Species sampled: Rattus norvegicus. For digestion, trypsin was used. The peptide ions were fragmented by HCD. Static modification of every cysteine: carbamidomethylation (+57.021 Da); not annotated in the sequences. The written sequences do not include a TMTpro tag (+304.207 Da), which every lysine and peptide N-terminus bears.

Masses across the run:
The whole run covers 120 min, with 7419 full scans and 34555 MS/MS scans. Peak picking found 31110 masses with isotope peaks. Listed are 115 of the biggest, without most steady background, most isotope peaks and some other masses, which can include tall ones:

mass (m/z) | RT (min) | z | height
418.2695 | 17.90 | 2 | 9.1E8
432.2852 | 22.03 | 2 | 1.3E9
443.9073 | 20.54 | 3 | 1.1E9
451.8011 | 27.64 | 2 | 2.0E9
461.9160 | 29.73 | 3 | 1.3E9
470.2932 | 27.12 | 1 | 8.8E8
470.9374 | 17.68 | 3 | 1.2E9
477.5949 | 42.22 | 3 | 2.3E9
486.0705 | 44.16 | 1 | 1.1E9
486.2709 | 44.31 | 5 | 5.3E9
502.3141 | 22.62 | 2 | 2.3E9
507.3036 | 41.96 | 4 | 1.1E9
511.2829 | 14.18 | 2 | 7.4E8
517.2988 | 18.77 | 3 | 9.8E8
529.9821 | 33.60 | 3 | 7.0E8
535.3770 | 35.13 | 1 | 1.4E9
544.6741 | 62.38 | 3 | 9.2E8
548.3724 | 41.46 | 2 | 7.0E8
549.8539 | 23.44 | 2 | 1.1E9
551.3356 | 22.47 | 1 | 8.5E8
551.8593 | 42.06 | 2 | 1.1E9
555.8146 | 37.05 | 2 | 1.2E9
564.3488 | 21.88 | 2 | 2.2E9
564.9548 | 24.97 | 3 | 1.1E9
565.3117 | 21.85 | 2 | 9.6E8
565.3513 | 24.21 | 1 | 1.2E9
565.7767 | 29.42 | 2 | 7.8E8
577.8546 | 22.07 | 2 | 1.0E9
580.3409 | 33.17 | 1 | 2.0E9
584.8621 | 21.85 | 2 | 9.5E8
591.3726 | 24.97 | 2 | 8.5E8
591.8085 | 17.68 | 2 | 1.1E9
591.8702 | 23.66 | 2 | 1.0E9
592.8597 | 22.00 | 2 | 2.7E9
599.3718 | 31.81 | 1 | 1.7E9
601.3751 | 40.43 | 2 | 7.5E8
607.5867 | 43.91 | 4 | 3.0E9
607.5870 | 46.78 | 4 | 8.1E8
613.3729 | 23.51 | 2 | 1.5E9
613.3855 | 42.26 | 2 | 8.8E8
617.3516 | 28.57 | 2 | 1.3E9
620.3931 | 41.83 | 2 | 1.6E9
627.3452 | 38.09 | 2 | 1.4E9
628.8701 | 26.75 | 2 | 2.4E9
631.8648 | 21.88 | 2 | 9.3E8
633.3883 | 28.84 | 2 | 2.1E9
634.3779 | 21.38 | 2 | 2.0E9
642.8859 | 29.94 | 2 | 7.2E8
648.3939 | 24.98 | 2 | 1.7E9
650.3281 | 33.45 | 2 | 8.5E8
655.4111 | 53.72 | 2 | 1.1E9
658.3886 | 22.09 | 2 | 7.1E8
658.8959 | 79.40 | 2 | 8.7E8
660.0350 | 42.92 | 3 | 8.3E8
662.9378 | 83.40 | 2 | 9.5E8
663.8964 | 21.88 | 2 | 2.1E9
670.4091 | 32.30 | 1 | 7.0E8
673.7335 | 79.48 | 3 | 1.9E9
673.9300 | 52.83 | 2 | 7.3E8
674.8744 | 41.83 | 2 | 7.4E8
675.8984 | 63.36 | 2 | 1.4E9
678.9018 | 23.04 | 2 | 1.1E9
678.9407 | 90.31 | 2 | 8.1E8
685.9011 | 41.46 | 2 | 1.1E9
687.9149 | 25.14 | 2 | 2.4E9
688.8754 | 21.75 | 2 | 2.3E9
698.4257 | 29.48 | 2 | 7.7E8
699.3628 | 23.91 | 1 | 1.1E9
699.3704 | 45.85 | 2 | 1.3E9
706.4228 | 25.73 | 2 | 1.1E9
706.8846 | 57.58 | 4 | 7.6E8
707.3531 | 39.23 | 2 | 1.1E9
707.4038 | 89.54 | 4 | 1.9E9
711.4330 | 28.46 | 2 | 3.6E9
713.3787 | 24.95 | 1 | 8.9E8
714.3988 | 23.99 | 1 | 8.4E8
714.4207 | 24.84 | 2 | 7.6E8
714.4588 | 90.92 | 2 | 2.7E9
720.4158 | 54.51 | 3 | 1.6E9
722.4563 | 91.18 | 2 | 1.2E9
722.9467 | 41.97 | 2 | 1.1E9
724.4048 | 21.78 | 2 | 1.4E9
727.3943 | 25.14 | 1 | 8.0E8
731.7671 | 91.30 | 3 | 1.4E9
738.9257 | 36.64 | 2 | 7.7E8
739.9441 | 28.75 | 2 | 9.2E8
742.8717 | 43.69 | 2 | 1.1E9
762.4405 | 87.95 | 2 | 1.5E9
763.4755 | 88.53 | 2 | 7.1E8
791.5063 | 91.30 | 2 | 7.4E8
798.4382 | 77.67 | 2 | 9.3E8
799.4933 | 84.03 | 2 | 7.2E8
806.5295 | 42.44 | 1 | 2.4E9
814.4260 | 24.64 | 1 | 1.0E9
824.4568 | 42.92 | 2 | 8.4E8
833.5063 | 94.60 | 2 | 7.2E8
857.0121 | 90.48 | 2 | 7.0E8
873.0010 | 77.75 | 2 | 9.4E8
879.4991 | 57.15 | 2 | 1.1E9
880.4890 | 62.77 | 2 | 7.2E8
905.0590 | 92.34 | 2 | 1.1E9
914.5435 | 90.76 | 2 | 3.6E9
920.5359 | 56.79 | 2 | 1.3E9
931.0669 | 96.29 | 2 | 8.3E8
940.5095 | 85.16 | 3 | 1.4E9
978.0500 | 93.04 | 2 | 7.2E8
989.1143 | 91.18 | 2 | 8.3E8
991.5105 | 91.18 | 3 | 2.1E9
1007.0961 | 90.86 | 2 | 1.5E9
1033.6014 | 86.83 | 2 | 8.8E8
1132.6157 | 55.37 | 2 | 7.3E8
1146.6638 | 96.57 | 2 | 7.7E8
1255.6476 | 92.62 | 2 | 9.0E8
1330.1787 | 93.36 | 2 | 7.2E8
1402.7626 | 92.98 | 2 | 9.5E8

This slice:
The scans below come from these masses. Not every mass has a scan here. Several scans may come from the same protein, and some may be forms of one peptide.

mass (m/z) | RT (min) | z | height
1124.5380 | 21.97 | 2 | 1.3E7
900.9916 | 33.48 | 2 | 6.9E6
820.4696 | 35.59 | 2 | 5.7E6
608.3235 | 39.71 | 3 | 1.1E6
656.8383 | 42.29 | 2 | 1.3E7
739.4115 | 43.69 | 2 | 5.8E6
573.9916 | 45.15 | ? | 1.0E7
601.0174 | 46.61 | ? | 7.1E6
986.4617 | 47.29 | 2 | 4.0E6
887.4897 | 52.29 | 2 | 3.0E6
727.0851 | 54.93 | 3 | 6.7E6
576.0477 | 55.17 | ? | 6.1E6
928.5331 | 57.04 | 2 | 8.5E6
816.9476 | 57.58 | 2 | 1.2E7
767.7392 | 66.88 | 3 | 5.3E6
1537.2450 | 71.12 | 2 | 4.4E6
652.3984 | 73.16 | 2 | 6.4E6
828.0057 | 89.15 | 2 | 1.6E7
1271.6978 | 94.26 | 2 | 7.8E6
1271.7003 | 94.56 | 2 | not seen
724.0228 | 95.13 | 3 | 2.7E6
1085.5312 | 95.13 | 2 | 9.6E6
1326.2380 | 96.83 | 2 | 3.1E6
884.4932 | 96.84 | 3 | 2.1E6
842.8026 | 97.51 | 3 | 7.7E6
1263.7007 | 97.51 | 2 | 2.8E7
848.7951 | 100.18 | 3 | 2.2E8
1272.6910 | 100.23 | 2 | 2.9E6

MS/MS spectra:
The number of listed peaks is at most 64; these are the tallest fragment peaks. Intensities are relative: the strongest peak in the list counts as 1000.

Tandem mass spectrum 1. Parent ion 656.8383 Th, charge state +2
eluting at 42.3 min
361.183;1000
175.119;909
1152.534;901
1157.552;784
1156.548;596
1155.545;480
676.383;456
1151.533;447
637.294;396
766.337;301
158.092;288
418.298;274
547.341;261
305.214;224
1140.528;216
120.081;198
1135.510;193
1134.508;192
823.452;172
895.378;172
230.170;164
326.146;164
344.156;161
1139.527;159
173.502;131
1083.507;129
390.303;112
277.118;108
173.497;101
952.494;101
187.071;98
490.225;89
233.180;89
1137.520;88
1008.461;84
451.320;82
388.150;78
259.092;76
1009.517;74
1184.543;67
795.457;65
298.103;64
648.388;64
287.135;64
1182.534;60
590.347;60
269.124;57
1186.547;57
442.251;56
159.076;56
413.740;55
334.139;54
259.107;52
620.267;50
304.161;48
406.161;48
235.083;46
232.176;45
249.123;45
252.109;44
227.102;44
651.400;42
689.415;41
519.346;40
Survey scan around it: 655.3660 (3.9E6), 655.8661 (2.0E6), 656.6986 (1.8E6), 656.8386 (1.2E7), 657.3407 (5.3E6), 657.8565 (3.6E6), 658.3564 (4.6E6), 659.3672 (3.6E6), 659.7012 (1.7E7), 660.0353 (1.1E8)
Rank 1: LEEFEGER
Certainty: 0.99
From: Golgin A3 (Golga3, D3ZLD5)
Explained peaks: 120.081 imm F | 158.092 y1-17 | 159.076 internal-EG-28 | 175.119 y1 | 187.071 internal-EG | 249.123 internal-EF-28 | 259.092 internal-EE | 259.107 internal-EF-18 | 277.118 internal-EF | 287.135 y2-17 | 304.161 y2 | 305.214 intact tag | 334.139 internal-FEG | 344.156 y3-17 | 361.183 y3 | 388.150 internal-EEF-18 | 390.303 a1 | 406.161 internal-EEF | 418.298 b1 | 490.225 y4 | 519.346 a2 | 547.341 b2 | 620.267 y5-17 | 637.294 y5 | 648.388 a3 | 676.383 b3 | 766.337 y6 | 795.457 a4 | 823.452 b4 | 895.378 y7 | 952.494 b5 | 1009.517 b6

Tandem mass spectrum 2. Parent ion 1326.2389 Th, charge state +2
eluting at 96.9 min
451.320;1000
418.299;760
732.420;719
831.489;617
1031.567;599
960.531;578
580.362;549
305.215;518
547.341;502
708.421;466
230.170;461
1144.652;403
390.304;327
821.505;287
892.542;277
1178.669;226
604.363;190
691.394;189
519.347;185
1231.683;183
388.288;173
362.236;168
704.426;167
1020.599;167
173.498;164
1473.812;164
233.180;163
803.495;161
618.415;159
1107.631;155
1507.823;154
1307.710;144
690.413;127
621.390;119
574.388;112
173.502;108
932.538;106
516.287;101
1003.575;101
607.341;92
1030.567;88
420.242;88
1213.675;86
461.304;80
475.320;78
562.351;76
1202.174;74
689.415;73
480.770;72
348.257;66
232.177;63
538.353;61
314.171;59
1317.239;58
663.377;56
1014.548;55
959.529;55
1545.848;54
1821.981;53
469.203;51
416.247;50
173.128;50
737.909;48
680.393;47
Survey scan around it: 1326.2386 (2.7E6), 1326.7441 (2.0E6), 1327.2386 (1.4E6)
Rank 1: LEGQVEALSLEASQALQEK
Certainty: 0.99
From: Golgin A3 (Golga3, D3ZLD5)
Explained peaks: 305.215 intact tag | 314.171 internal-EAL | 390.304 a1 | 418.299 b1 | 451.320 y1 | 519.347 a2 | 547.341 b2 | 562.351 y2-18 | 580.362 y2 | 604.363 b3 | 690.413 y3-18 | 691.394 y3-17 | 704.426 a4 | 708.421 y3 | 732.420 b4 | 803.495 y4-18 | 821.505 y4 | 831.489 b5 | 892.542 y5 | 932.538 a6 | 960.531 b6 | 1003.575 y6-17 | 1014.548 b7-17 | 1020.599 y6 | 1031.567 b7 | 1107.631 y7 | 1144.652 b8 | 1178.669 y8 | 1213.675 b9-18 | 1231.683 b9 | 1307.710 y9 | 1317.239 p-18^2 | 1473.812 b11 | 1507.823 y11

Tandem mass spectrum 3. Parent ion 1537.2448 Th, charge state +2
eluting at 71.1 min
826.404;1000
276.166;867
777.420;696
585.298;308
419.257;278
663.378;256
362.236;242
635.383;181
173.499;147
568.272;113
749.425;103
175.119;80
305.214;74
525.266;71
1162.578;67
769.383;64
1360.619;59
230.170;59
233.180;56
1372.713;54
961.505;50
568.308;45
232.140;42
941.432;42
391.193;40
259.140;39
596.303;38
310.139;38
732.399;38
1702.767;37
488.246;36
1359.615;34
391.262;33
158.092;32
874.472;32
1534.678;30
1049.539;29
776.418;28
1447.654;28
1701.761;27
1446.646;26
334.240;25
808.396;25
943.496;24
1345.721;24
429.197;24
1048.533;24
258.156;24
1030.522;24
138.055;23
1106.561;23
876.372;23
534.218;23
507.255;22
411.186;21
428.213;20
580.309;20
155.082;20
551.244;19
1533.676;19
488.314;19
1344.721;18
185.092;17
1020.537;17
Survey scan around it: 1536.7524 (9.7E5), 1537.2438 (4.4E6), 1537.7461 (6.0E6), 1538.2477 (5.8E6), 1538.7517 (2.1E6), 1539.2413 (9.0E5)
Rank 1: GGPFNPSSGGPLPASSPSSFDGPSPPDTR
Certainty: 0.99
From: SH3 and multiple ankyrin repeat domains protein 1 (Shank1, Q9WV48)
Explained peaks: 155.082 internal-GP | 158.092 y1-17 | 175.119 y1 | 185.092 internal-PS | 258.156 y2-18 | 259.140 y2-17 | 276.166 y2 | 305.214 intact tag | 310.139 internal-PPD | 334.240 a1 | 362.236 b1 | 391.193 y3 | 391.262 a2 | 411.186 internal-PPDT | 419.257 b2 | 488.246 y4 | 488.314 a3 | 534.218 internal-PSSFD | 568.272 y5-17 | 585.298 y5 | 635.383 a4 | 663.378 b4 | 749.425 a5 | 769.383 y7 | 777.420 b5 | 808.396 y8-18 | 826.404 y8 | 874.472 b6 | 941.432 y9 | 943.496 b7-18 | 961.505 b7 | 1020.537 a8 | 1030.522 b8-18 | 1048.533 b8 | 1049.539 b8 13C | 1162.578 b10 | 1344.721 a12 | 1345.721 a12 13C | 1359.615 y13 | 1372.713 b12 | 1446.646 y14 | 1447.654 y14 13C | 1533.676 y15 | 1534.678 y15 13C | 1701.761 y17 | 1702.767 y17 13C

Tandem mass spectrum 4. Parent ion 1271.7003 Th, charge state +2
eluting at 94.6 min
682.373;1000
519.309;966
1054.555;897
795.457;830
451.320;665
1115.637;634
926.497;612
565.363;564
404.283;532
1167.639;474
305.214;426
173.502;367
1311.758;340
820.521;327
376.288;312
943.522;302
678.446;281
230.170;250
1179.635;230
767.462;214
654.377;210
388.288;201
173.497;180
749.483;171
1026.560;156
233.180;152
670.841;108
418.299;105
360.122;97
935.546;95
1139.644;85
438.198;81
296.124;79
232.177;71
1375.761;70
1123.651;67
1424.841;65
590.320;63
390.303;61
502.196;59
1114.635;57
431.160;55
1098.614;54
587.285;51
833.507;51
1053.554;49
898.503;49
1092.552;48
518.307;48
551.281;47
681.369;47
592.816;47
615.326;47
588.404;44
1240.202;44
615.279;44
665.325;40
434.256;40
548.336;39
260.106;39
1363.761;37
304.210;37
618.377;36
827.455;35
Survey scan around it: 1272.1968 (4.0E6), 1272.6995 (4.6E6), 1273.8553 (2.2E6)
Rank 1: VDYIMQLPVPM[Oxidation]DAALNK
Certainty: 0.99
From: Ubiquitin carboxyl-terminal hydrolase (Usp5, A6ILL7)
Explained peaks: 260.106 internal-MQ | 305.214 intact tag | 360.122 internal-PM[Oxidation]D | 376.288 a1 | 404.283 b1 | 431.160 internal-PM[Oxidation]DA | 451.320 y1 | 502.196 internal-PM[Oxidation]DAA | 519.309 b2 | 548.336 y2-17 | 565.363 y2 | 590.320 y8^2 | 615.279 internal-PM[Oxidation]DAAL | 654.377 a3 | 678.446 y3 | 682.373 b3 | 749.483 y4 | 767.462 a4 | 795.457 b4 | 820.521 y5 | 898.503 a5 | 926.497 b5 | 935.546 y6 | 1026.560 a6 | 1054.555 b6 | 1115.637 y8-64 | 1139.644 a7 | 1167.639 b7 | 1179.635 y8 | 1311.758 y10-64 | 1363.761 b9 | 1375.761 y10 | 1424.841 y11-64

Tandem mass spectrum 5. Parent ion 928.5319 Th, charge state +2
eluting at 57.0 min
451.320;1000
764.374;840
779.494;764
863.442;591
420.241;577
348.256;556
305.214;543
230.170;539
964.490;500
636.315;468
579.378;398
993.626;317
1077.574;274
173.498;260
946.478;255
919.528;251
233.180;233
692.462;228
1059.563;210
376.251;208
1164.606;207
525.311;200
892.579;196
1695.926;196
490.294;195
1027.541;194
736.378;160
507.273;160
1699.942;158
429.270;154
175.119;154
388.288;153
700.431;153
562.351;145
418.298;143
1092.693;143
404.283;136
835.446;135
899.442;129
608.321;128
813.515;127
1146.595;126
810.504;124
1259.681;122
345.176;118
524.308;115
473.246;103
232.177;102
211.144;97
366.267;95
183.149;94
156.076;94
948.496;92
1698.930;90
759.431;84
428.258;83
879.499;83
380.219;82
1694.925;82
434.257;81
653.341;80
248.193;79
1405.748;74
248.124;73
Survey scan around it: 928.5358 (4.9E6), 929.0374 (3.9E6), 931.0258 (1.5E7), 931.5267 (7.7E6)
Rank 1: DSEQVTISLQK
Certainty: 0.99
From: ATP-dependent DNA helicase Q1 (Recql, Q6AYJ1)
Explained peaks: 305.214 intact tag | 420.241 b1 | 451.320 y1 | 507.273 b2 | 562.351 y2-17 | 579.378 y2 | 608.321 a3 | 636.315 b3 | 692.462 y3 | 736.378 a4 | 764.374 b4 | 779.494 y4 | 835.446 a5 | 863.442 b5 | 892.579 y5 | 919.528 p-18^2 | 946.478 b6-18 | 964.490 b6 | 993.626 y6 | 1059.563 b7-18 | 1077.574 b7 | 1092.693 y7 | 1146.595 b8-18 | 1164.606 b8 | 1259.681 b9-18 | 1405.748 b10

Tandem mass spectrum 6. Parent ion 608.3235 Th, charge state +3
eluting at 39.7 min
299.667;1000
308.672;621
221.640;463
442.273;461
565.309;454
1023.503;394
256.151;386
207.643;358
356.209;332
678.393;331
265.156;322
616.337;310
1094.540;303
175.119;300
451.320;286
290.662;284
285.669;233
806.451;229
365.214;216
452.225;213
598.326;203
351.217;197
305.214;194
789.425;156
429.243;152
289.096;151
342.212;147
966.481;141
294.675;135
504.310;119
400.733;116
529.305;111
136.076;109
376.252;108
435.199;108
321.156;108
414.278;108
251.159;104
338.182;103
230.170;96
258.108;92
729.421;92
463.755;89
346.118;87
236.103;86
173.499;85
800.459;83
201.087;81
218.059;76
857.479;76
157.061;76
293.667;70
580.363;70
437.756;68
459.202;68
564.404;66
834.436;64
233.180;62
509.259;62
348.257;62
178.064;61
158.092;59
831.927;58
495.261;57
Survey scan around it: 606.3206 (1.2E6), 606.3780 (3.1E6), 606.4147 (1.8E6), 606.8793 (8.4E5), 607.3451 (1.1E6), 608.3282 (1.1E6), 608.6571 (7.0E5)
Rank 1: HSSLAGCQIINYR
Certainty: 0.99
From: Clathrin heavy chain 1 (Cltc, P11442)
Explained peaks: 136.076 imm Y | 158.092 y1-17 | 175.119 y1 | 218.059 internal-GC | 221.640 b1^2 | 256.151 b2-18^2 | 265.156 b2^2 | 289.096 internal-CQ | 299.667 b3-18^2 | 305.214 intact tag | 308.672 b3^2 | 321.156 y2-17 | 338.182 y2 | 346.118 internal-GCQ | 356.209 b4-18^2 | 365.214 b4^2 | 400.733 b5^2 | 414.278 a1 | 429.243 b6^2 | 435.199 y3-17 | 442.273 b1 | 452.225 y3 | 459.202 internal-GCQI | 509.259 b7^2 | 529.305 b2 | 565.309 y4 | 598.326 b3-18 | 616.337 b3 | 678.393 y5 | 729.421 b4 | 789.425 y6-17 | 800.459 b5 | 806.451 y6 | 857.479 b6 | 966.481 y7 | 1023.503 y8 | 1094.540 y9

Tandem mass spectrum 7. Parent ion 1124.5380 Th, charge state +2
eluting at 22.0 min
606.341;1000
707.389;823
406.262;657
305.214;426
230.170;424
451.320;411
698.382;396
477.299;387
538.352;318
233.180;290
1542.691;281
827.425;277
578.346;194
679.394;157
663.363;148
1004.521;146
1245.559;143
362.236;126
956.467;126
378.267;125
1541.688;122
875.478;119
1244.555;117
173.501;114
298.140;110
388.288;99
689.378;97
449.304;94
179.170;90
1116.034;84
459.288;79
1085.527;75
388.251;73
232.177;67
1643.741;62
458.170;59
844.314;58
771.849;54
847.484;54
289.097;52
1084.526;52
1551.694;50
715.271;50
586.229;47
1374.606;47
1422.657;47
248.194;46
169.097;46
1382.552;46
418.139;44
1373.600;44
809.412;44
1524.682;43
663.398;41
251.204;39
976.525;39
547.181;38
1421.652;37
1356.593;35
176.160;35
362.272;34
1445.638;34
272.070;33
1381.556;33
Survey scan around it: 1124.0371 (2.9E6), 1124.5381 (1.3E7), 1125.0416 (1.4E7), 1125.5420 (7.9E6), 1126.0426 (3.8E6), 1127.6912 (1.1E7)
Rank 1: TAETPAECQEECSK
Certainty: 0.99
From: Tankyrase 1 binding protein 1 (Tnks1bp1, D3ZF26)
Explained peaks: 169.097 internal-PA | 289.097 internal-CQ | 298.140 internal-PAE | 305.214 intact tag | 378.267 a1 | 406.262 b1 | 418.139 internal-ECQ | 449.304 a2 | 451.320 y1 | 458.170 internal-PAEC | 459.288 b2-18 | 477.299 b2 | 538.352 y2 | 547.181 internal-ECQE | 578.346 a3 | 586.229 internal-PAECQ | 606.341 b3 | 679.394 a4 | 689.378 b4-18 | 698.382 y3 | 707.389 b4 | 715.271 internal-PAECQE | 809.412 y4-18 | 827.425 y4 | 847.484 a6 | 875.478 b6 | 956.467 y5 | 976.525 a7 | 1004.521 b7 | 1084.526 y6 | 1116.034 p-17^2 | 1244.555 y7 | 1245.559 y7 13C | 1373.600 y8 | 1374.606 y8 13C | 1421.652 b10 | 1422.657 b10 13C | 1541.688 y10

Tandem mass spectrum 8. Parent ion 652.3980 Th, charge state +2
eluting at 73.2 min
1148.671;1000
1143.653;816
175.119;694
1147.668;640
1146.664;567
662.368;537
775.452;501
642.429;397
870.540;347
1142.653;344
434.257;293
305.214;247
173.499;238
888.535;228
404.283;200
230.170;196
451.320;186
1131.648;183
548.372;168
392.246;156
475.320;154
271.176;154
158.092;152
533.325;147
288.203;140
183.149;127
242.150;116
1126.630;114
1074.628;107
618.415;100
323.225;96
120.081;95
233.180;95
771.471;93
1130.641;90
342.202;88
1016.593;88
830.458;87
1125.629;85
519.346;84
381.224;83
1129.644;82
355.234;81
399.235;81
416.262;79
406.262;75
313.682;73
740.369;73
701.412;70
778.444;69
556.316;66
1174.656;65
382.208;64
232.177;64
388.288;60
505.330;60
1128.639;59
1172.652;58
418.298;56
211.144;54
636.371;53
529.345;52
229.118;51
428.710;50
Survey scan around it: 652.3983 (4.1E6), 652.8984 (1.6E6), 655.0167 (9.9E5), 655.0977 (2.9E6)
Rank 1: EVELLQLR
Certainty: 0.99
From: 5-azacytidine-induced protein 2 (Azi2, Q4KMA0)
Explained peaks: 158.092 y1-17 | 175.119 y1 | 271.176 y2-17 | 288.203 y2 | 305.214 intact tag | 342.202 internal-VEL | 355.234 internal-LLQ | 399.235 y3-17 | 406.262 a1 | 416.262 y3 | 434.257 b1 | 505.330 a2 | 529.345 y4 | 533.325 b2 | 642.429 y5 | 662.368 b3 | 771.471 y6 | 775.452 b4 | 870.540 y7 | 888.535 b5 | 1016.593 b6

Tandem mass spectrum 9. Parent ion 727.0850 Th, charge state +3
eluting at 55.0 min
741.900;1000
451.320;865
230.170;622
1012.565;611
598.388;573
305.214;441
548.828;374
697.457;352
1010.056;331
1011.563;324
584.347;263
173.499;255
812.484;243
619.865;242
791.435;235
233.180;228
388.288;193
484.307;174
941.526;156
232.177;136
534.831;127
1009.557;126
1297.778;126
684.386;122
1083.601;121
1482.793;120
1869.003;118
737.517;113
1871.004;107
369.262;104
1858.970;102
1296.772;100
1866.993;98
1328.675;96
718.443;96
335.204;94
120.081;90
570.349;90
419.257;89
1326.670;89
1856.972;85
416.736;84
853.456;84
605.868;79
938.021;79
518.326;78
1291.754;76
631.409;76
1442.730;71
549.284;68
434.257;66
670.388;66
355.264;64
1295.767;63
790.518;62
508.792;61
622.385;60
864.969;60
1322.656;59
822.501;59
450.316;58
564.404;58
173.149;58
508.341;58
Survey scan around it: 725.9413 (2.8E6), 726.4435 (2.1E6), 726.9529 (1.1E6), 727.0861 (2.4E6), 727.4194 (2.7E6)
Rank 1: KTEEAAEDVFK
Certainty: 0.99
From: Tyrosine-protein kinase (Q2PYT3)
Explained peaks: 120.081 imm F | 305.214 intact tag | 369.262 b1^2 | 451.320 y1 | 484.307 b3^2 | 548.828 b4^2 | 584.347 b5^2 | 598.388 y2 | 619.865 b6^2 | 684.386 b7^2 | 697.457 y3 | 737.517 b1 | 741.900 b8^2 | 791.435 b9^2 | 812.484 y4 | 864.969 b10^2 | 941.526 y5 | 1012.565 y6 | 1083.601 y7 | 1442.730 y10 | 1482.793 b8

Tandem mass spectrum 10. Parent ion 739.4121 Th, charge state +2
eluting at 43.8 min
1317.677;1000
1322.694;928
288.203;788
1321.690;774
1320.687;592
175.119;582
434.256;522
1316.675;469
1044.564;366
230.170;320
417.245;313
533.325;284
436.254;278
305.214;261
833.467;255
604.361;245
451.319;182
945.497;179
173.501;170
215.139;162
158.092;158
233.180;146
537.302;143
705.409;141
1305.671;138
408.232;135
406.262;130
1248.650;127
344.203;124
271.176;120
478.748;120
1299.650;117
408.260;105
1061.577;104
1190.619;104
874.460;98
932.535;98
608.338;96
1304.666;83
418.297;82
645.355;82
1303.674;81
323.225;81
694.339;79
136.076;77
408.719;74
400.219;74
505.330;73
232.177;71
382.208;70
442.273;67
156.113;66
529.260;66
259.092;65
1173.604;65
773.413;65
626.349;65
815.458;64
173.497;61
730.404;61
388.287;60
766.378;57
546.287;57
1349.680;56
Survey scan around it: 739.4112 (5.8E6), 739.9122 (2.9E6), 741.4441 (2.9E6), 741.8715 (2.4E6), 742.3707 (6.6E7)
Rank 1: EVATQVEELR
Certainty: 0.99
From: DNA-directed RNA polymerase (Polrmt, A6K8X9)
Explained peaks: 158.092 y1-17 | 175.119 y1 | 259.092 internal-EE | 271.176 y2-17 | 288.203 y2 | 305.214 intact tag | 400.219 y3-17 | 406.262 a1 | 417.245 y3 | 434.256 b1 | 505.330 a2 | 529.260 y4-17 | 533.325 b2 | 546.287 y4 | 604.361 b3 | 645.355 y5 | 705.409 b4 | 730.404 p-18^2 | 773.413 y6 | 815.458 b5-18 | 833.467 b5 | 874.460 y7 | 932.535 b6 | 945.497 y8 | 1044.564 y9 | 1061.577 b7 | 1173.604 b8-17 | 1190.619 b8

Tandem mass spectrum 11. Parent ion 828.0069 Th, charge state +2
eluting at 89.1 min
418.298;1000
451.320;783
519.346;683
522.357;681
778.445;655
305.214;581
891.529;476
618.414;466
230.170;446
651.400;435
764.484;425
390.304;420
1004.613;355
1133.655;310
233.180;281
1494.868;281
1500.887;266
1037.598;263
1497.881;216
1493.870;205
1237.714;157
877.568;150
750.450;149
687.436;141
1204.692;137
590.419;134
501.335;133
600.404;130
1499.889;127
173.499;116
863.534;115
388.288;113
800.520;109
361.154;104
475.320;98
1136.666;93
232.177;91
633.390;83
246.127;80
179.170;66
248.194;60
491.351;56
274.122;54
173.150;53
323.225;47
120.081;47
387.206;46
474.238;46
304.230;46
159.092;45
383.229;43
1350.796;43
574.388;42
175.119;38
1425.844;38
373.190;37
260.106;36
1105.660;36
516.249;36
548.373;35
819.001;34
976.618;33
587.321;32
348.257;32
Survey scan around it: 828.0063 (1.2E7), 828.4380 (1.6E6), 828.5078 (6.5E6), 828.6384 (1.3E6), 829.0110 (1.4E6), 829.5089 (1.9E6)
Rank 1: LTVCILEAK
Certainty: 0.99
From: Synaptotagmin-2 (Syt2, P29101)
Explained peaks: 246.127 internal-CI-28 | 260.106 internal-VC | 274.122 internal-CI | 305.214 intact tag | 361.154 internal-TVC | 373.190 internal-VCI | 387.206 internal-CIL | 390.304 a1 | 418.298 b1 | 451.320 y1 | 474.238 internal-TVCI | 491.351 a2 | 501.335 b2-18 | 516.249 internal-CILE | 519.346 b2 | 522.357 y2 | 590.419 a3 | 600.404 b3-18 | 618.414 b3 | 633.390 y3-18 | 651.400 y3 | 750.450 a4 | 764.484 y4 | 778.445 b4 | 819.001 p-18^2 | 863.534 a5 | 877.568 y5 | 891.529 b5 | 976.618 a6 | 1004.613 b6 | 1037.598 y6 | 1105.660 a7 | 1133.655 b7 | 1136.666 y7 | 1204.692 b8 | 1237.714 y8

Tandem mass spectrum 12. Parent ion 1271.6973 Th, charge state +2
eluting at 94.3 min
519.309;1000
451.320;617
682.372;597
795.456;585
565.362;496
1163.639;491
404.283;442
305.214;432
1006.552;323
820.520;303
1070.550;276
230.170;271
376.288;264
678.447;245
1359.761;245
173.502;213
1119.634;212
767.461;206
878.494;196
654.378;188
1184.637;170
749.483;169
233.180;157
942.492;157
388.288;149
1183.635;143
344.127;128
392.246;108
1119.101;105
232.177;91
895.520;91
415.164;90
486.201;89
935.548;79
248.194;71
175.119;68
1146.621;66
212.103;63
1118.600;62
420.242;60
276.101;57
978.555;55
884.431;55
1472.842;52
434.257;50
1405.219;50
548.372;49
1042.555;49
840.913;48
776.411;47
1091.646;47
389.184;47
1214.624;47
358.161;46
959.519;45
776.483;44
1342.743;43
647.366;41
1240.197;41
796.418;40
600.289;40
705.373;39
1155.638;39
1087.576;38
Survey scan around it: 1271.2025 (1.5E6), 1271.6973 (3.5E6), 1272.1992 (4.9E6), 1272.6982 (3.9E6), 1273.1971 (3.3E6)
The same precursor as scan 4 and at about the same time. A modification may sit on another residue here, which would move the fragments between the two sites. Recurring here: scan 4's b3, b4, y1, y2, y3, y4, y5 and y6.
Rank 1: VDYIM[Oxidation]QLPVPMDAALNK
Certainty: 0.99
From: Ubiquitin carboxyl-terminal hydrolase (Usp5, A6ILL7)
Explained peaks: 276.101 internal-M[Oxidation]Q | 305.214 intact tag | 344.127 internal-PMD | 376.288 a1 | 389.184 internal-IM[Oxidation]Q | 404.283 b1 | 415.164 internal-PMDA | 451.320 y1 | 486.201 internal-PMDAA | 519.309 b2 | 565.362 y2 | 654.378 a3 | 678.447 y3 | 682.372 b3 | 749.483 y4 | 767.461 a4 | 795.456 b4 | 820.520 y5 | 878.494 b5-64 | 935.548 y6 | 942.492 b5 | 1006.552 b6-64 | 1042.555 a6 | 1070.550 b6 | 1119.634 b7-64 | 1146.621 y8-17 | 1155.638 a7 | 1163.639 y8 | 1183.635 b7 | 1184.637 b7 13C | 1342.743 y10-17 | 1359.761 y10 | 1472.842 y11

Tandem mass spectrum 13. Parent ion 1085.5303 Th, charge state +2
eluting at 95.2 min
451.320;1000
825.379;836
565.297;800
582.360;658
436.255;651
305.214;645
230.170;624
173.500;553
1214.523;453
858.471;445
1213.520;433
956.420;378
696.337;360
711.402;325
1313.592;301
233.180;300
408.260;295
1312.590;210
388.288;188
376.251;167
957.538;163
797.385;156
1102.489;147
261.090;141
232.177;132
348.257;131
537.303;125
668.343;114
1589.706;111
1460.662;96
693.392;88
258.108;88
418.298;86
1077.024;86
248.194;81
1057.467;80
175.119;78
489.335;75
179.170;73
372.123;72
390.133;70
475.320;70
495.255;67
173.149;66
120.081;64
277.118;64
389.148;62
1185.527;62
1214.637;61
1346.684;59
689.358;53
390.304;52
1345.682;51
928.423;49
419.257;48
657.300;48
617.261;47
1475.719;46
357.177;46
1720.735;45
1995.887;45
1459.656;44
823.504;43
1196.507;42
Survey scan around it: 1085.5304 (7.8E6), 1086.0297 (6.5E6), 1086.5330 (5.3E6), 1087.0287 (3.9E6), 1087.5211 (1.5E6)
Rank 1: MEMEMEQVFEMK
Certainty: 0.99
From: Septin-7 (Septin7, Q9WVC0)
Explained peaks: 120.081 imm F | 258.108 internal-EQ | 261.090 internal-EM | 277.118 internal-FE | 305.214 intact tag | 357.177 internal-EQV | 372.123 internal-EME-18 | 389.148 internal-MEQ | 390.133 internal-EME | 408.260 a1 | 436.255 b1 | 451.320 y1 | 537.303 a2 | 565.297 b2 | 582.360 y2 | 668.343 a3 | 693.392 y3-18 | 696.337 b3 | 711.402 y3 | 797.385 a4 | 825.379 b4 | 858.471 y4 | 928.423 a5 | 956.420 b5 | 957.538 y5 | 1077.024 p-17^2 | 1185.527 a7 | 1213.520 b7 | 1214.523 b7 13C | 1214.637 y7 | 1312.590 b8 | 1313.592 b8 13C | 1345.682 y8 | 1346.684 y8 13C | 1459.656 b9

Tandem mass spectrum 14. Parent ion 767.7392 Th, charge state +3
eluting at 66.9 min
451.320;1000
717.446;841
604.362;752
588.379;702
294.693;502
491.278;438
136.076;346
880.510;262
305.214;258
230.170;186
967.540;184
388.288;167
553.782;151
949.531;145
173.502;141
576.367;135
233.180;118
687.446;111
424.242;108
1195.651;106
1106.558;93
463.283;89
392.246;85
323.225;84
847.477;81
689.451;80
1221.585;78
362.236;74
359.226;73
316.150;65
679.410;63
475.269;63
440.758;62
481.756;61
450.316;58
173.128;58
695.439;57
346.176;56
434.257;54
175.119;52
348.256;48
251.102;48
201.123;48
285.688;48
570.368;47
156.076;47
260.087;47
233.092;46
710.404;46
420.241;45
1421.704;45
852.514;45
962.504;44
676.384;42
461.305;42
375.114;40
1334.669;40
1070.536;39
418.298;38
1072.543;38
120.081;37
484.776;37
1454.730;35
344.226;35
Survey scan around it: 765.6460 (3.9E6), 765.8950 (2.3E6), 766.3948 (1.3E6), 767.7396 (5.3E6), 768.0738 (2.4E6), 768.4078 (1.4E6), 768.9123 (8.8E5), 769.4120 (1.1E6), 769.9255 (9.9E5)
Rank 1: GEIIYSLDGSDCVHK
Certainty: 0.99
From: NACHT and WD repeat domain containing 2 (Nwd2, A0A0G2JZT1)
Explained peaks: 136.076 imm Y | 173.128 internal-SL-28 | 201.123 internal-SL | 233.092 internal-YS-18 | 251.102 internal-YS | 260.087 internal-DGS | 294.693 y2^2 | 305.214 intact tag | 316.150 internal-SLD | 344.226 y3^2 | 362.236 b1 | 375.114 internal-DGSD | 424.242 y4^2 | 451.320 y1 | 463.283 a2 | 481.756 y5^2 | 491.278 b2 | 553.782 y7^2 | 570.368 y2-18 | 576.367 a3 | 588.379 y2 | 604.362 b3 | 687.446 y3 | 689.451 a4 | 717.446 b4 | 847.477 y4 | 852.514 a5 | 880.510 b5 | 949.531 b6-18 | 962.504 y5 | 967.540 b6 | 1106.558 y7 | 1195.651 b8 | 1221.585 y8 | 1334.669 y9 | 1421.704 y10 | 1454.730 b11

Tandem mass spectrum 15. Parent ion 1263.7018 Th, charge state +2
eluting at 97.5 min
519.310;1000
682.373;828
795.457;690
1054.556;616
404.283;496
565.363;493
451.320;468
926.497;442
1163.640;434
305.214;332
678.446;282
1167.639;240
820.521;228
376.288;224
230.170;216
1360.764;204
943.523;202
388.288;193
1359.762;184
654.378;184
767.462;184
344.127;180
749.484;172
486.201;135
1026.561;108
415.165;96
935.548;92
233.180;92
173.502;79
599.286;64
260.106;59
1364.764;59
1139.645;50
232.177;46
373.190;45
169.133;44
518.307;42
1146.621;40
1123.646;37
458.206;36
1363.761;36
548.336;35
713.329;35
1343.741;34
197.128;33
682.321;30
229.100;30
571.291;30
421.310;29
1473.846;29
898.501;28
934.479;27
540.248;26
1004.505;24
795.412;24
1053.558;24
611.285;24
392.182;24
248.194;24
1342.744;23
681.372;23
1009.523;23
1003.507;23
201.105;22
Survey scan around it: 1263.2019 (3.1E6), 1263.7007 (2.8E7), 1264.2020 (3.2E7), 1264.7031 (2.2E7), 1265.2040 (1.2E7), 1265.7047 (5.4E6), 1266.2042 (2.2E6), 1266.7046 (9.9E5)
Against scan 12, this peptide measures about 15.99 Da lighter. Recurring here: that scan's y1, y2, y3, y4, y5, y6, y8 and y10. Shifted by that mass: scan 12's b5 to 926.497, b6 to 1054.556, b7 to 1167.639.
Rank 1: VDYIMQLPVPMDAALNK
Certainty: 0.99
From: Ubiquitin carboxyl-terminal hydrolase (Usp5, A6ILL7)
Explained peaks: 169.133 internal-PV-28 | 197.128 internal-PV | 201.105 internal-PM-28 | 229.100 internal-PM | 260.106 internal-MQ | 305.214 intact tag | 344.127 internal-PMD | 373.190 internal-IMQ | 376.288 a1 | 392.182 internal-DYI | 404.283 b1 | 415.165 internal-PMDA | 451.320 y1 | 486.201 internal-PMDAA | 519.310 b2 | 540.248 internal-PVPMD | 548.336 y2-17 | 565.363 y2 | 599.286 internal-PMDAAL | 611.285 internal-PVPMDA | 654.378 a3 | 678.446 y3 | 682.373 b3 | 749.484 y4 | 767.462 a4 | 795.457 b4 | 820.521 y5 | 898.501 a5 | 926.497 b5 | 935.548 y6 | 1026.561 a6 | 1053.558 y16-17^2 | 1054.556 b6 | 1139.645 a7 | 1146.621 y8-17 | 1163.640 y8 | 1167.639 b7 | 1342.744 y10-17 | 1343.741 y10-17 13C | 1359.762 y10 | 1360.764 y10 13C | 1363.761 b9 | 1364.764 b9 13C

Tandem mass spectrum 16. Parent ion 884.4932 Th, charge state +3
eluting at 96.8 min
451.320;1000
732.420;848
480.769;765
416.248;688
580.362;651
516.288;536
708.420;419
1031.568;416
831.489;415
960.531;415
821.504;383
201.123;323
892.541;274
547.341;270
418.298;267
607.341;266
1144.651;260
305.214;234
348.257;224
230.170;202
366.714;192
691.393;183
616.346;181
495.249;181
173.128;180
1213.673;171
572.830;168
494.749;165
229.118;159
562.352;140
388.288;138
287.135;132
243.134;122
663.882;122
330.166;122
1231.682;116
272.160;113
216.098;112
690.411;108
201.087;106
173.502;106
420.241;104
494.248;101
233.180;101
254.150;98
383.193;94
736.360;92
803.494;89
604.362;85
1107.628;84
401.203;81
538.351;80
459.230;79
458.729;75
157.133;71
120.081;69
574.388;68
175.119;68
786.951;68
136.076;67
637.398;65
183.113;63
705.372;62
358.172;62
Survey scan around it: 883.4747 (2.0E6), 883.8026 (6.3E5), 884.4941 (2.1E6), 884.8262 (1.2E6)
The same neutral mass as scan 2, at another charge and at about the same time. Recurring here: scan 2's b8, b9, y1, y2, y3, y4, y5 and y7.
Rank 1: LEGQVEALSLEASQALQEK
Certainty: 0.99
From: Golgin A3 (Golga3, D3ZLD5)
Explained peaks: 173.128 internal-LS-28 | 183.113 internal-LS-18 | 201.087 internal-EA | 201.123 internal-LS | 216.098 internal-SQ | 229.118 internal-VE | 243.134 internal-LE | 254.150 internal-ALS-18 | 272.160 internal-ALS | 287.135 internal-ASQ | 305.214 intact tag | 330.166 internal-SLE | 358.172 internal-ASQA | 401.203 internal-EALS | 418.298 b1 | 451.320 y1 | 547.341 b2 | 562.352 y2-18 | 580.362 y2 | 604.362 b3 | 690.411 y3-18 | 691.393 y3-17 | 708.420 y3 | 732.420 b4 | 803.494 y4-18 | 821.504 y4 | 831.489 b5 | 892.541 y5 | 960.531 b6 | 1031.568 b7 | 1107.628 y7 | 1144.651 b8 | 1213.673 b9-18 | 1231.682 b9

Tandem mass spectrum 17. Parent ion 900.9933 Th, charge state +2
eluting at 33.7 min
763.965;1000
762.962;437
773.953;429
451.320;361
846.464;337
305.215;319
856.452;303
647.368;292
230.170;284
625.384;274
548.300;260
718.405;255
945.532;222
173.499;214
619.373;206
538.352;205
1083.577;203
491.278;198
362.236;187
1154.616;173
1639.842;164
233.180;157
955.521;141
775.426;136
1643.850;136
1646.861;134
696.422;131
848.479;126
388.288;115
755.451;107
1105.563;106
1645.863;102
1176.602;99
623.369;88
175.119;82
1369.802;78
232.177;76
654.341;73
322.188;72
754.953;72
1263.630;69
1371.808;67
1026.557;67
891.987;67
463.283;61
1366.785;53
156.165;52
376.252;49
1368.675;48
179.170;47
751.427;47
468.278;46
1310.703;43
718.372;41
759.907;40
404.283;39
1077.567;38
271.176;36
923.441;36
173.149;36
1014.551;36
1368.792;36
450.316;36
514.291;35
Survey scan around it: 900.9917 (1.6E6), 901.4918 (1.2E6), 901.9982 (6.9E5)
Rank 1: GEGVAGAVCASSK
Certainty: 0.99
From: Non-lysosomal glucosylceramidase (Gba2, Q5M868)
Explained peaks: 305.215 intact tag | 362.236 b1 | 451.320 y1 | 463.283 a2 | 491.278 b2 | 538.352 y2 | 548.300 b3 | 619.373 a4 | 625.384 y3 | 647.368 b4 | 696.422 y4 | 718.405 b5 | 775.426 b6 | 846.464 b7 | 856.452 y5 | 891.987 p-18^2 | 945.532 b8 | 955.521 y6 | 1026.557 y7 | 1077.567 a9 | 1083.577 y8 | 1105.563 b9 | 1154.616 y9 | 1176.602 b10 | 1263.630 b11 | 1310.703 y11

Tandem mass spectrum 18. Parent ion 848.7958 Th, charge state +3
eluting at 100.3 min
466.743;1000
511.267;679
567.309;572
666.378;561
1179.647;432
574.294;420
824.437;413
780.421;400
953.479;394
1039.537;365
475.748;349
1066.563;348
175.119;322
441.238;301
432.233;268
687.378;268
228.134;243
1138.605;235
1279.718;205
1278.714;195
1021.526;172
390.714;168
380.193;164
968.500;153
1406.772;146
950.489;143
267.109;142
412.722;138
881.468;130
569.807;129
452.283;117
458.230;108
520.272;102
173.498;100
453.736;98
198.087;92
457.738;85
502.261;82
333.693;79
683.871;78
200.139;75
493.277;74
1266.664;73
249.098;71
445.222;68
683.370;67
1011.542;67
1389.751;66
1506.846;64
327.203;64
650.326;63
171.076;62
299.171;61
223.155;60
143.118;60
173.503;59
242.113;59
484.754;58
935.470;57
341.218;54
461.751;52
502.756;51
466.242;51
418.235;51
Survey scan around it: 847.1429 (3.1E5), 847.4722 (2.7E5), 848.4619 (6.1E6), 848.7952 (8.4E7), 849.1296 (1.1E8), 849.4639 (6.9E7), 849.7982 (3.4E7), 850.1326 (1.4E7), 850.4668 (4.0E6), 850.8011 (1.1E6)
Rank 1: FDVNTSAVQVLIEHIGNLDR
Certainty: 0.99
From: Clathrin heavy chain 1 (Cltc, P11442)
Explained peaks: 175.119 y1 | 200.139 internal-VQ-28 | 228.134 internal-VQ | 249.098 internal-EH-18 | 267.109 internal-EH | 299.171 internal-AVQ | 327.203 internal-VQV | 341.218 internal-QVL | 380.193 internal-IEH | 412.722 y7^2 | 452.283 b1 | 493.277 internal-LIEH | 567.309 b2 | 574.294 y5 | 666.378 b3 | 687.378 y6 | 780.421 b4 | 824.437 y7 | 881.468 b5 | 935.470 y8-18 | 950.489 b6-18 | 953.479 y8 | 968.500 b6 | 1011.542 a7 | 1021.526 b7-18 | 1039.537 b7 | 1066.563 y9 | 1138.605 b8 | 1179.647 y10 | 1266.664 b9 | 1278.714 y11 | 1279.718 y11 13C | 1389.751 y12-17 | 1406.772 y12

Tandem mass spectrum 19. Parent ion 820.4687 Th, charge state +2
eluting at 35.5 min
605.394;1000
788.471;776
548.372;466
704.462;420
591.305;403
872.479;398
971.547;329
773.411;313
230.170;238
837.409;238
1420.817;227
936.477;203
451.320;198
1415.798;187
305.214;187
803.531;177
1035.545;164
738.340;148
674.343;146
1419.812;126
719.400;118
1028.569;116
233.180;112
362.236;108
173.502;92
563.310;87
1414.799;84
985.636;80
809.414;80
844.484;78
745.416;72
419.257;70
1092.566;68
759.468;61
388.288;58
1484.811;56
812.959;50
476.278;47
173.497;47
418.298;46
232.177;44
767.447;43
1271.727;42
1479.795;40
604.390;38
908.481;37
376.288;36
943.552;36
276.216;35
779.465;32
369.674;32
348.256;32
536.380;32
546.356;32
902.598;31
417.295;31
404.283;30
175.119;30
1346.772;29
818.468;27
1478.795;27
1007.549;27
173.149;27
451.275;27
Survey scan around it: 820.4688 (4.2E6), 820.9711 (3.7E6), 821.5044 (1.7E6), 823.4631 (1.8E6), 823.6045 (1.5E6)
Rank 1: GGGDM[Oxidation]VVVGPK
Certainty: 0.99
From: Tudor and KH domain-containing protein (Tdrkh, A6K2Q7)
Explained peaks: 305.214 intact tag | 362.236 b1 | 419.257 b2 | 451.320 y1 | 476.278 b3 | 548.372 y2 | 563.310 a4 | 591.305 b4 | 605.394 y3 | 674.343 b5-64 | 704.462 y4 | 738.340 b5 | 773.411 b6-64 | 788.471 p-64^2 | 803.531 y5 | 809.414 a6 | 837.409 b6 | 872.479 b7-64 | 902.598 y6 | 908.481 a7 | 936.477 b7 | 971.547 b8-64 | 985.636 y7-64 | 1007.549 a8 | 1028.569 b9-64 | 1035.545 b8 | 1092.566 b9

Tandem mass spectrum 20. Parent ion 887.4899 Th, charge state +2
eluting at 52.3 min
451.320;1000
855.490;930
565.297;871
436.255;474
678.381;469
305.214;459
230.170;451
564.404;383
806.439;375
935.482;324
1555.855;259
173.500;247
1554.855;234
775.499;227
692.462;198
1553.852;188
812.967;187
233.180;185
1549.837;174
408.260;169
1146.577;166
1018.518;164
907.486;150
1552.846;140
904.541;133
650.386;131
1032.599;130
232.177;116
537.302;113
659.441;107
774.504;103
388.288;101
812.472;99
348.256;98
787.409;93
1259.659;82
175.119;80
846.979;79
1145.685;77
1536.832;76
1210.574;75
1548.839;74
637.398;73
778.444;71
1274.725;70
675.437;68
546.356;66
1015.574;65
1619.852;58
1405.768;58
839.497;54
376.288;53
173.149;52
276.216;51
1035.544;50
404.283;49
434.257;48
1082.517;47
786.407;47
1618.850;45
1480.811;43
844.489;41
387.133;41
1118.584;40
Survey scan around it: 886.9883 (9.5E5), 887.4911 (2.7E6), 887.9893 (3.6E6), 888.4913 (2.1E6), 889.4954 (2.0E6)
Rank 1: MELQEM[Oxidation]QLK
Certainty: 0.80
Competing matches: MEIQEM[Oxidation]QLK (confidence 0.20)
From: Tropomyosin beta chain (Tpm2, P58775) (or a close relative)
Explained peaks, assuming the first: 305.214 intact tag | 408.260 a1 | 436.255 b1 | 451.320 y1 | 537.302 a2 | 564.404 y2 | 565.297 b2 | 650.386 a3 | 675.437 y3-17 | 678.381 b3 | 692.462 y3 | 775.499 y4-64 | 778.444 a4 | 806.439 b4 | 839.497 y4 | 855.490 p-64^2 | 904.541 y5-64 | 907.486 a5 | 935.482 b5 | 1018.518 b6-64 | 1032.599 y6-64 | 1082.517 b6 | 1145.685 y7-64 | 1146.577 b7-64 | 1210.574 b7 | 1259.659 b8-64 | 1274.725 y8-64

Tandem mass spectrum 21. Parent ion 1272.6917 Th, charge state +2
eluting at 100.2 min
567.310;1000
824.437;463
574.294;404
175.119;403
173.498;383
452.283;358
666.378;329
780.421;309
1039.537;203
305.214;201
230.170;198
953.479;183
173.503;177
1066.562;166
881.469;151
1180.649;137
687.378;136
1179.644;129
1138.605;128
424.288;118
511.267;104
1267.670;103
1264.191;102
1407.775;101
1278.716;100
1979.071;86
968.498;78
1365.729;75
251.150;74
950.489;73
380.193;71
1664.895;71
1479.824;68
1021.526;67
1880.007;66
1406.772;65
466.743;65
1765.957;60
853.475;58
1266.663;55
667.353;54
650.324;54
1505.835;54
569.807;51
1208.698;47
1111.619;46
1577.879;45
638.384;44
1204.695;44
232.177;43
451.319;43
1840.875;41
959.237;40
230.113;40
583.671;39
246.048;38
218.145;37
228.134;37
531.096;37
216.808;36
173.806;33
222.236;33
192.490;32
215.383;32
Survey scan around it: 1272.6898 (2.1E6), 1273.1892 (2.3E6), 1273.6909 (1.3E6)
The same neutral mass as scan 18, at another charge and at about the same time. The peaks in common include that scan's y5, y6, y7, y8, y9, y10, y11 and y12.
Rank 1: FDVNTSAVQVLIEHIGNLDR
Certainty: 0.99
From: Clathrin heavy chain 1 (Cltc, P11442)
Explained peaks: 175.119 y1 | 228.134 internal-VQ | 251.150 internal-HI | 305.214 intact tag | 380.193 internal-IEH | 424.288 a1 | 452.283 b1 | 567.310 b2 | 574.294 y5 | 638.384 a3 | 666.378 b3 | 687.378 y6 | 780.421 b4 | 824.437 y7 | 853.475 a5 | 881.469 b5 | 950.489 b6-18 | 953.479 y8 | 968.498 b6 | 1021.526 b7-18 | 1039.537 b7 | 1066.562 y9 | 1138.605 b8 | 1179.644 y10 | 1180.649 y10 13C | 1266.663 b9 | 1278.716 y11 | 1365.729 b10 | 1406.772 y12 | 1407.775 y12 13C | 1505.835 y13

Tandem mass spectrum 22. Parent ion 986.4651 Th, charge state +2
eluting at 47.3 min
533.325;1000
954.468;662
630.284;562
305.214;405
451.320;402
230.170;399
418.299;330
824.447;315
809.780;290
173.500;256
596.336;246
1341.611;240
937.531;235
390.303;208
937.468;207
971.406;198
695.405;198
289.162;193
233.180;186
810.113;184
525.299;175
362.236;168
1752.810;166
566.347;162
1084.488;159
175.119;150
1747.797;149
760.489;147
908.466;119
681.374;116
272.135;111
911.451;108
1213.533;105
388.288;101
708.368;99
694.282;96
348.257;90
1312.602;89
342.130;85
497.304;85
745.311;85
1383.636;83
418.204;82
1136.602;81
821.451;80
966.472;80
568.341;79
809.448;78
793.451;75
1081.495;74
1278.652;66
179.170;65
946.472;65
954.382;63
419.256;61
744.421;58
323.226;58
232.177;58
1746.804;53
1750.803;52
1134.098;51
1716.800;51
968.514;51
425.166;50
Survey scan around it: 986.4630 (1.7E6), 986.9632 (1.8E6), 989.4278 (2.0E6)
Rank 1: GYAVELPEDM[Oxidation]EENR
Certainty: 0.99
From: Tudor and KH domain-containing protein (Tdrkh, A6K2Q7)
Explained peaks: 175.119 y1 | 272.135 y2-17 | 289.162 y2 | 305.214 intact tag | 342.130 internal-PED | 362.236 b1 | 418.204 y3 | 497.304 a2 | 525.299 b2 | 568.341 a3 | 596.336 b3 | 630.284 y5-64 | 694.282 y5 | 695.405 b4 | 745.311 y6-64 | 824.447 b5 | 937.531 b6 | 954.468 p-64^2 | 971.406 y8-64 | 1084.488 y9-64 | 1213.533 y10-64 | 1278.652 b9 | 1312.602 y11-64 | 1383.636 y12-64

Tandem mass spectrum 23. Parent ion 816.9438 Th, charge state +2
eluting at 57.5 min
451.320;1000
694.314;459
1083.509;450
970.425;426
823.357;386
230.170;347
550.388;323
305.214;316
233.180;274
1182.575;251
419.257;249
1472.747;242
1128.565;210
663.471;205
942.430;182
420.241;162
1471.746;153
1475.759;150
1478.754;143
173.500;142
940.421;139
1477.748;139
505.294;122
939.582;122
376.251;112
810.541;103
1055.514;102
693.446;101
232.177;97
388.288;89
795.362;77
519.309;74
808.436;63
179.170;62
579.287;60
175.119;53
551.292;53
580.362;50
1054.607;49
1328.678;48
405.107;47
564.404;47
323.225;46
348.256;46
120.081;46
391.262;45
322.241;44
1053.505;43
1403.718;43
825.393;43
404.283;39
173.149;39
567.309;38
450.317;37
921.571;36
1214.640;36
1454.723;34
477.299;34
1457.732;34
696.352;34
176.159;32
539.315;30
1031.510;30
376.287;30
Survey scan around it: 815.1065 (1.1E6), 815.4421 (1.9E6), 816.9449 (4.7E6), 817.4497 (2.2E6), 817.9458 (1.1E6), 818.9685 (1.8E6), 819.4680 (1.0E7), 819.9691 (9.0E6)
Rank 1: NCDEFLVK
Certainty: 0.90
From: Cytoplasmic aconitate hydratase (Aco1, Q63270)
Explained peaks: 120.081 imm F | 305.214 intact tag | 391.262 a1 | 405.107 internal-CDE | 419.257 b1 | 451.320 y1 | 550.388 y2 | 551.292 a2 | 579.287 b2 | 663.471 y3 | 694.314 b3 | 795.362 a4 | 808.436 p-17^2 | 810.541 y4 | 823.357 b4 | 921.571 y5-18 | 939.582 y5 | 942.430 a5 | 970.425 b5 | 1054.607 y6 | 1055.514 a6 | 1083.509 b6 | 1182.575 b7 | 1214.640 y7

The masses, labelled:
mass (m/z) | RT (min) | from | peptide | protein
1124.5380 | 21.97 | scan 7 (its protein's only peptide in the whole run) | TAETPAECQEECSK | Tnks1bp1 (rests on one peptide)
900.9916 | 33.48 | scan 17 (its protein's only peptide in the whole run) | GEGVAGAVCASSK | Gba2 (rests on one peptide)
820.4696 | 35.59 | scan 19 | GGGDM[Oxidation]VVVGPK | Tdrkh
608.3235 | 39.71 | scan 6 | HSSLAGCQIINYR | Cltc
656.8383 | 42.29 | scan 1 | LEEFEGER | Golga3
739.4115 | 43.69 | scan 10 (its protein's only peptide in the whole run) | EVATQVEELR | Polrmt (rests on one peptide)
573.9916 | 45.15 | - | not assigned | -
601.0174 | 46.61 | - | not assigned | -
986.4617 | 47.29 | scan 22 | GYAVELPEDM[Oxidation]EENR | Tdrkh
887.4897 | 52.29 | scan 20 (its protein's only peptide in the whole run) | MELQEM[Oxidation]QLK (I or L uncertain) | Tpm2 (or a close relative) (rests on one peptide)
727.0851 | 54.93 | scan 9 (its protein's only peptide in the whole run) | KTEEAAEDVFK | Tyrosine-protein kinase (Q2PYT3) (rests on one peptide)
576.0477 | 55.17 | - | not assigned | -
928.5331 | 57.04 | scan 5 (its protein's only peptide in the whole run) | DSEQVTISLQK | Recql (rests on one peptide)
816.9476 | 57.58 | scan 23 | NCDEFLVK | Aco1
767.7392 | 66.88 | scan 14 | GEIIYSLDGSDCVHK | Nwd2
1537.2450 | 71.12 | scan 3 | GGPFNPSSGGPLPASSPSSFDGPSPPDTR | Shank1
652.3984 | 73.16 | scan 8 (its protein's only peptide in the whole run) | EVELLQLR | Azi2 (rests on one peptide)
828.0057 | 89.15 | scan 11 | LTVCILEAK | Syt2
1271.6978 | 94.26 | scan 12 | VDYIM[Oxidation]QLPVPMDAALNK | Usp5
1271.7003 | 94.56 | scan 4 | VDYIMQLPVPM[Oxidation]DAALNK | Usp5
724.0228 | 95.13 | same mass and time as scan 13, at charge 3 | MEMEMEQVFEMK | Septin7
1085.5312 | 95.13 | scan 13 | MEMEMEQVFEMK | Septin7
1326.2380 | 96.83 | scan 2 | LEGQVEALSLEASQALQEK | Golga3
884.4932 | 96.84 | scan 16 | LEGQVEALSLEASQALQEK | Golga3
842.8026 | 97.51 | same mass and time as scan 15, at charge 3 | VDYIMQLPVPMDAALNK | Usp5
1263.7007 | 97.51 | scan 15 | VDYIMQLPVPMDAALNK | Usp5
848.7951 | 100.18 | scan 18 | FDVNTSAVQVLIEHIGNLDR | Cltc
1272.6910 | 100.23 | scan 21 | FDVNTSAVQVLIEHIGNLDR | Cltc

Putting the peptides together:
- Scans 1, 2 and 16: 2 peptides of Golgin A3 (Golga3, D3ZLD5). These scans cover residues 413-431 and 670-677 of its 1487 residues.
- Scans 6, 18 and 21: 2 peptides of Clathrin heavy chain 1 (Cltc, P11442). These scans cover residues 145-157 and 1075-1094 of its 1675 residues.
- Scans 19 and 22: 2 peptides of Tudor and KH domain-containing protein (Tdrkh, A6K2Q7). These scans cover residues 257-267 and 490-503 of its 560 residues.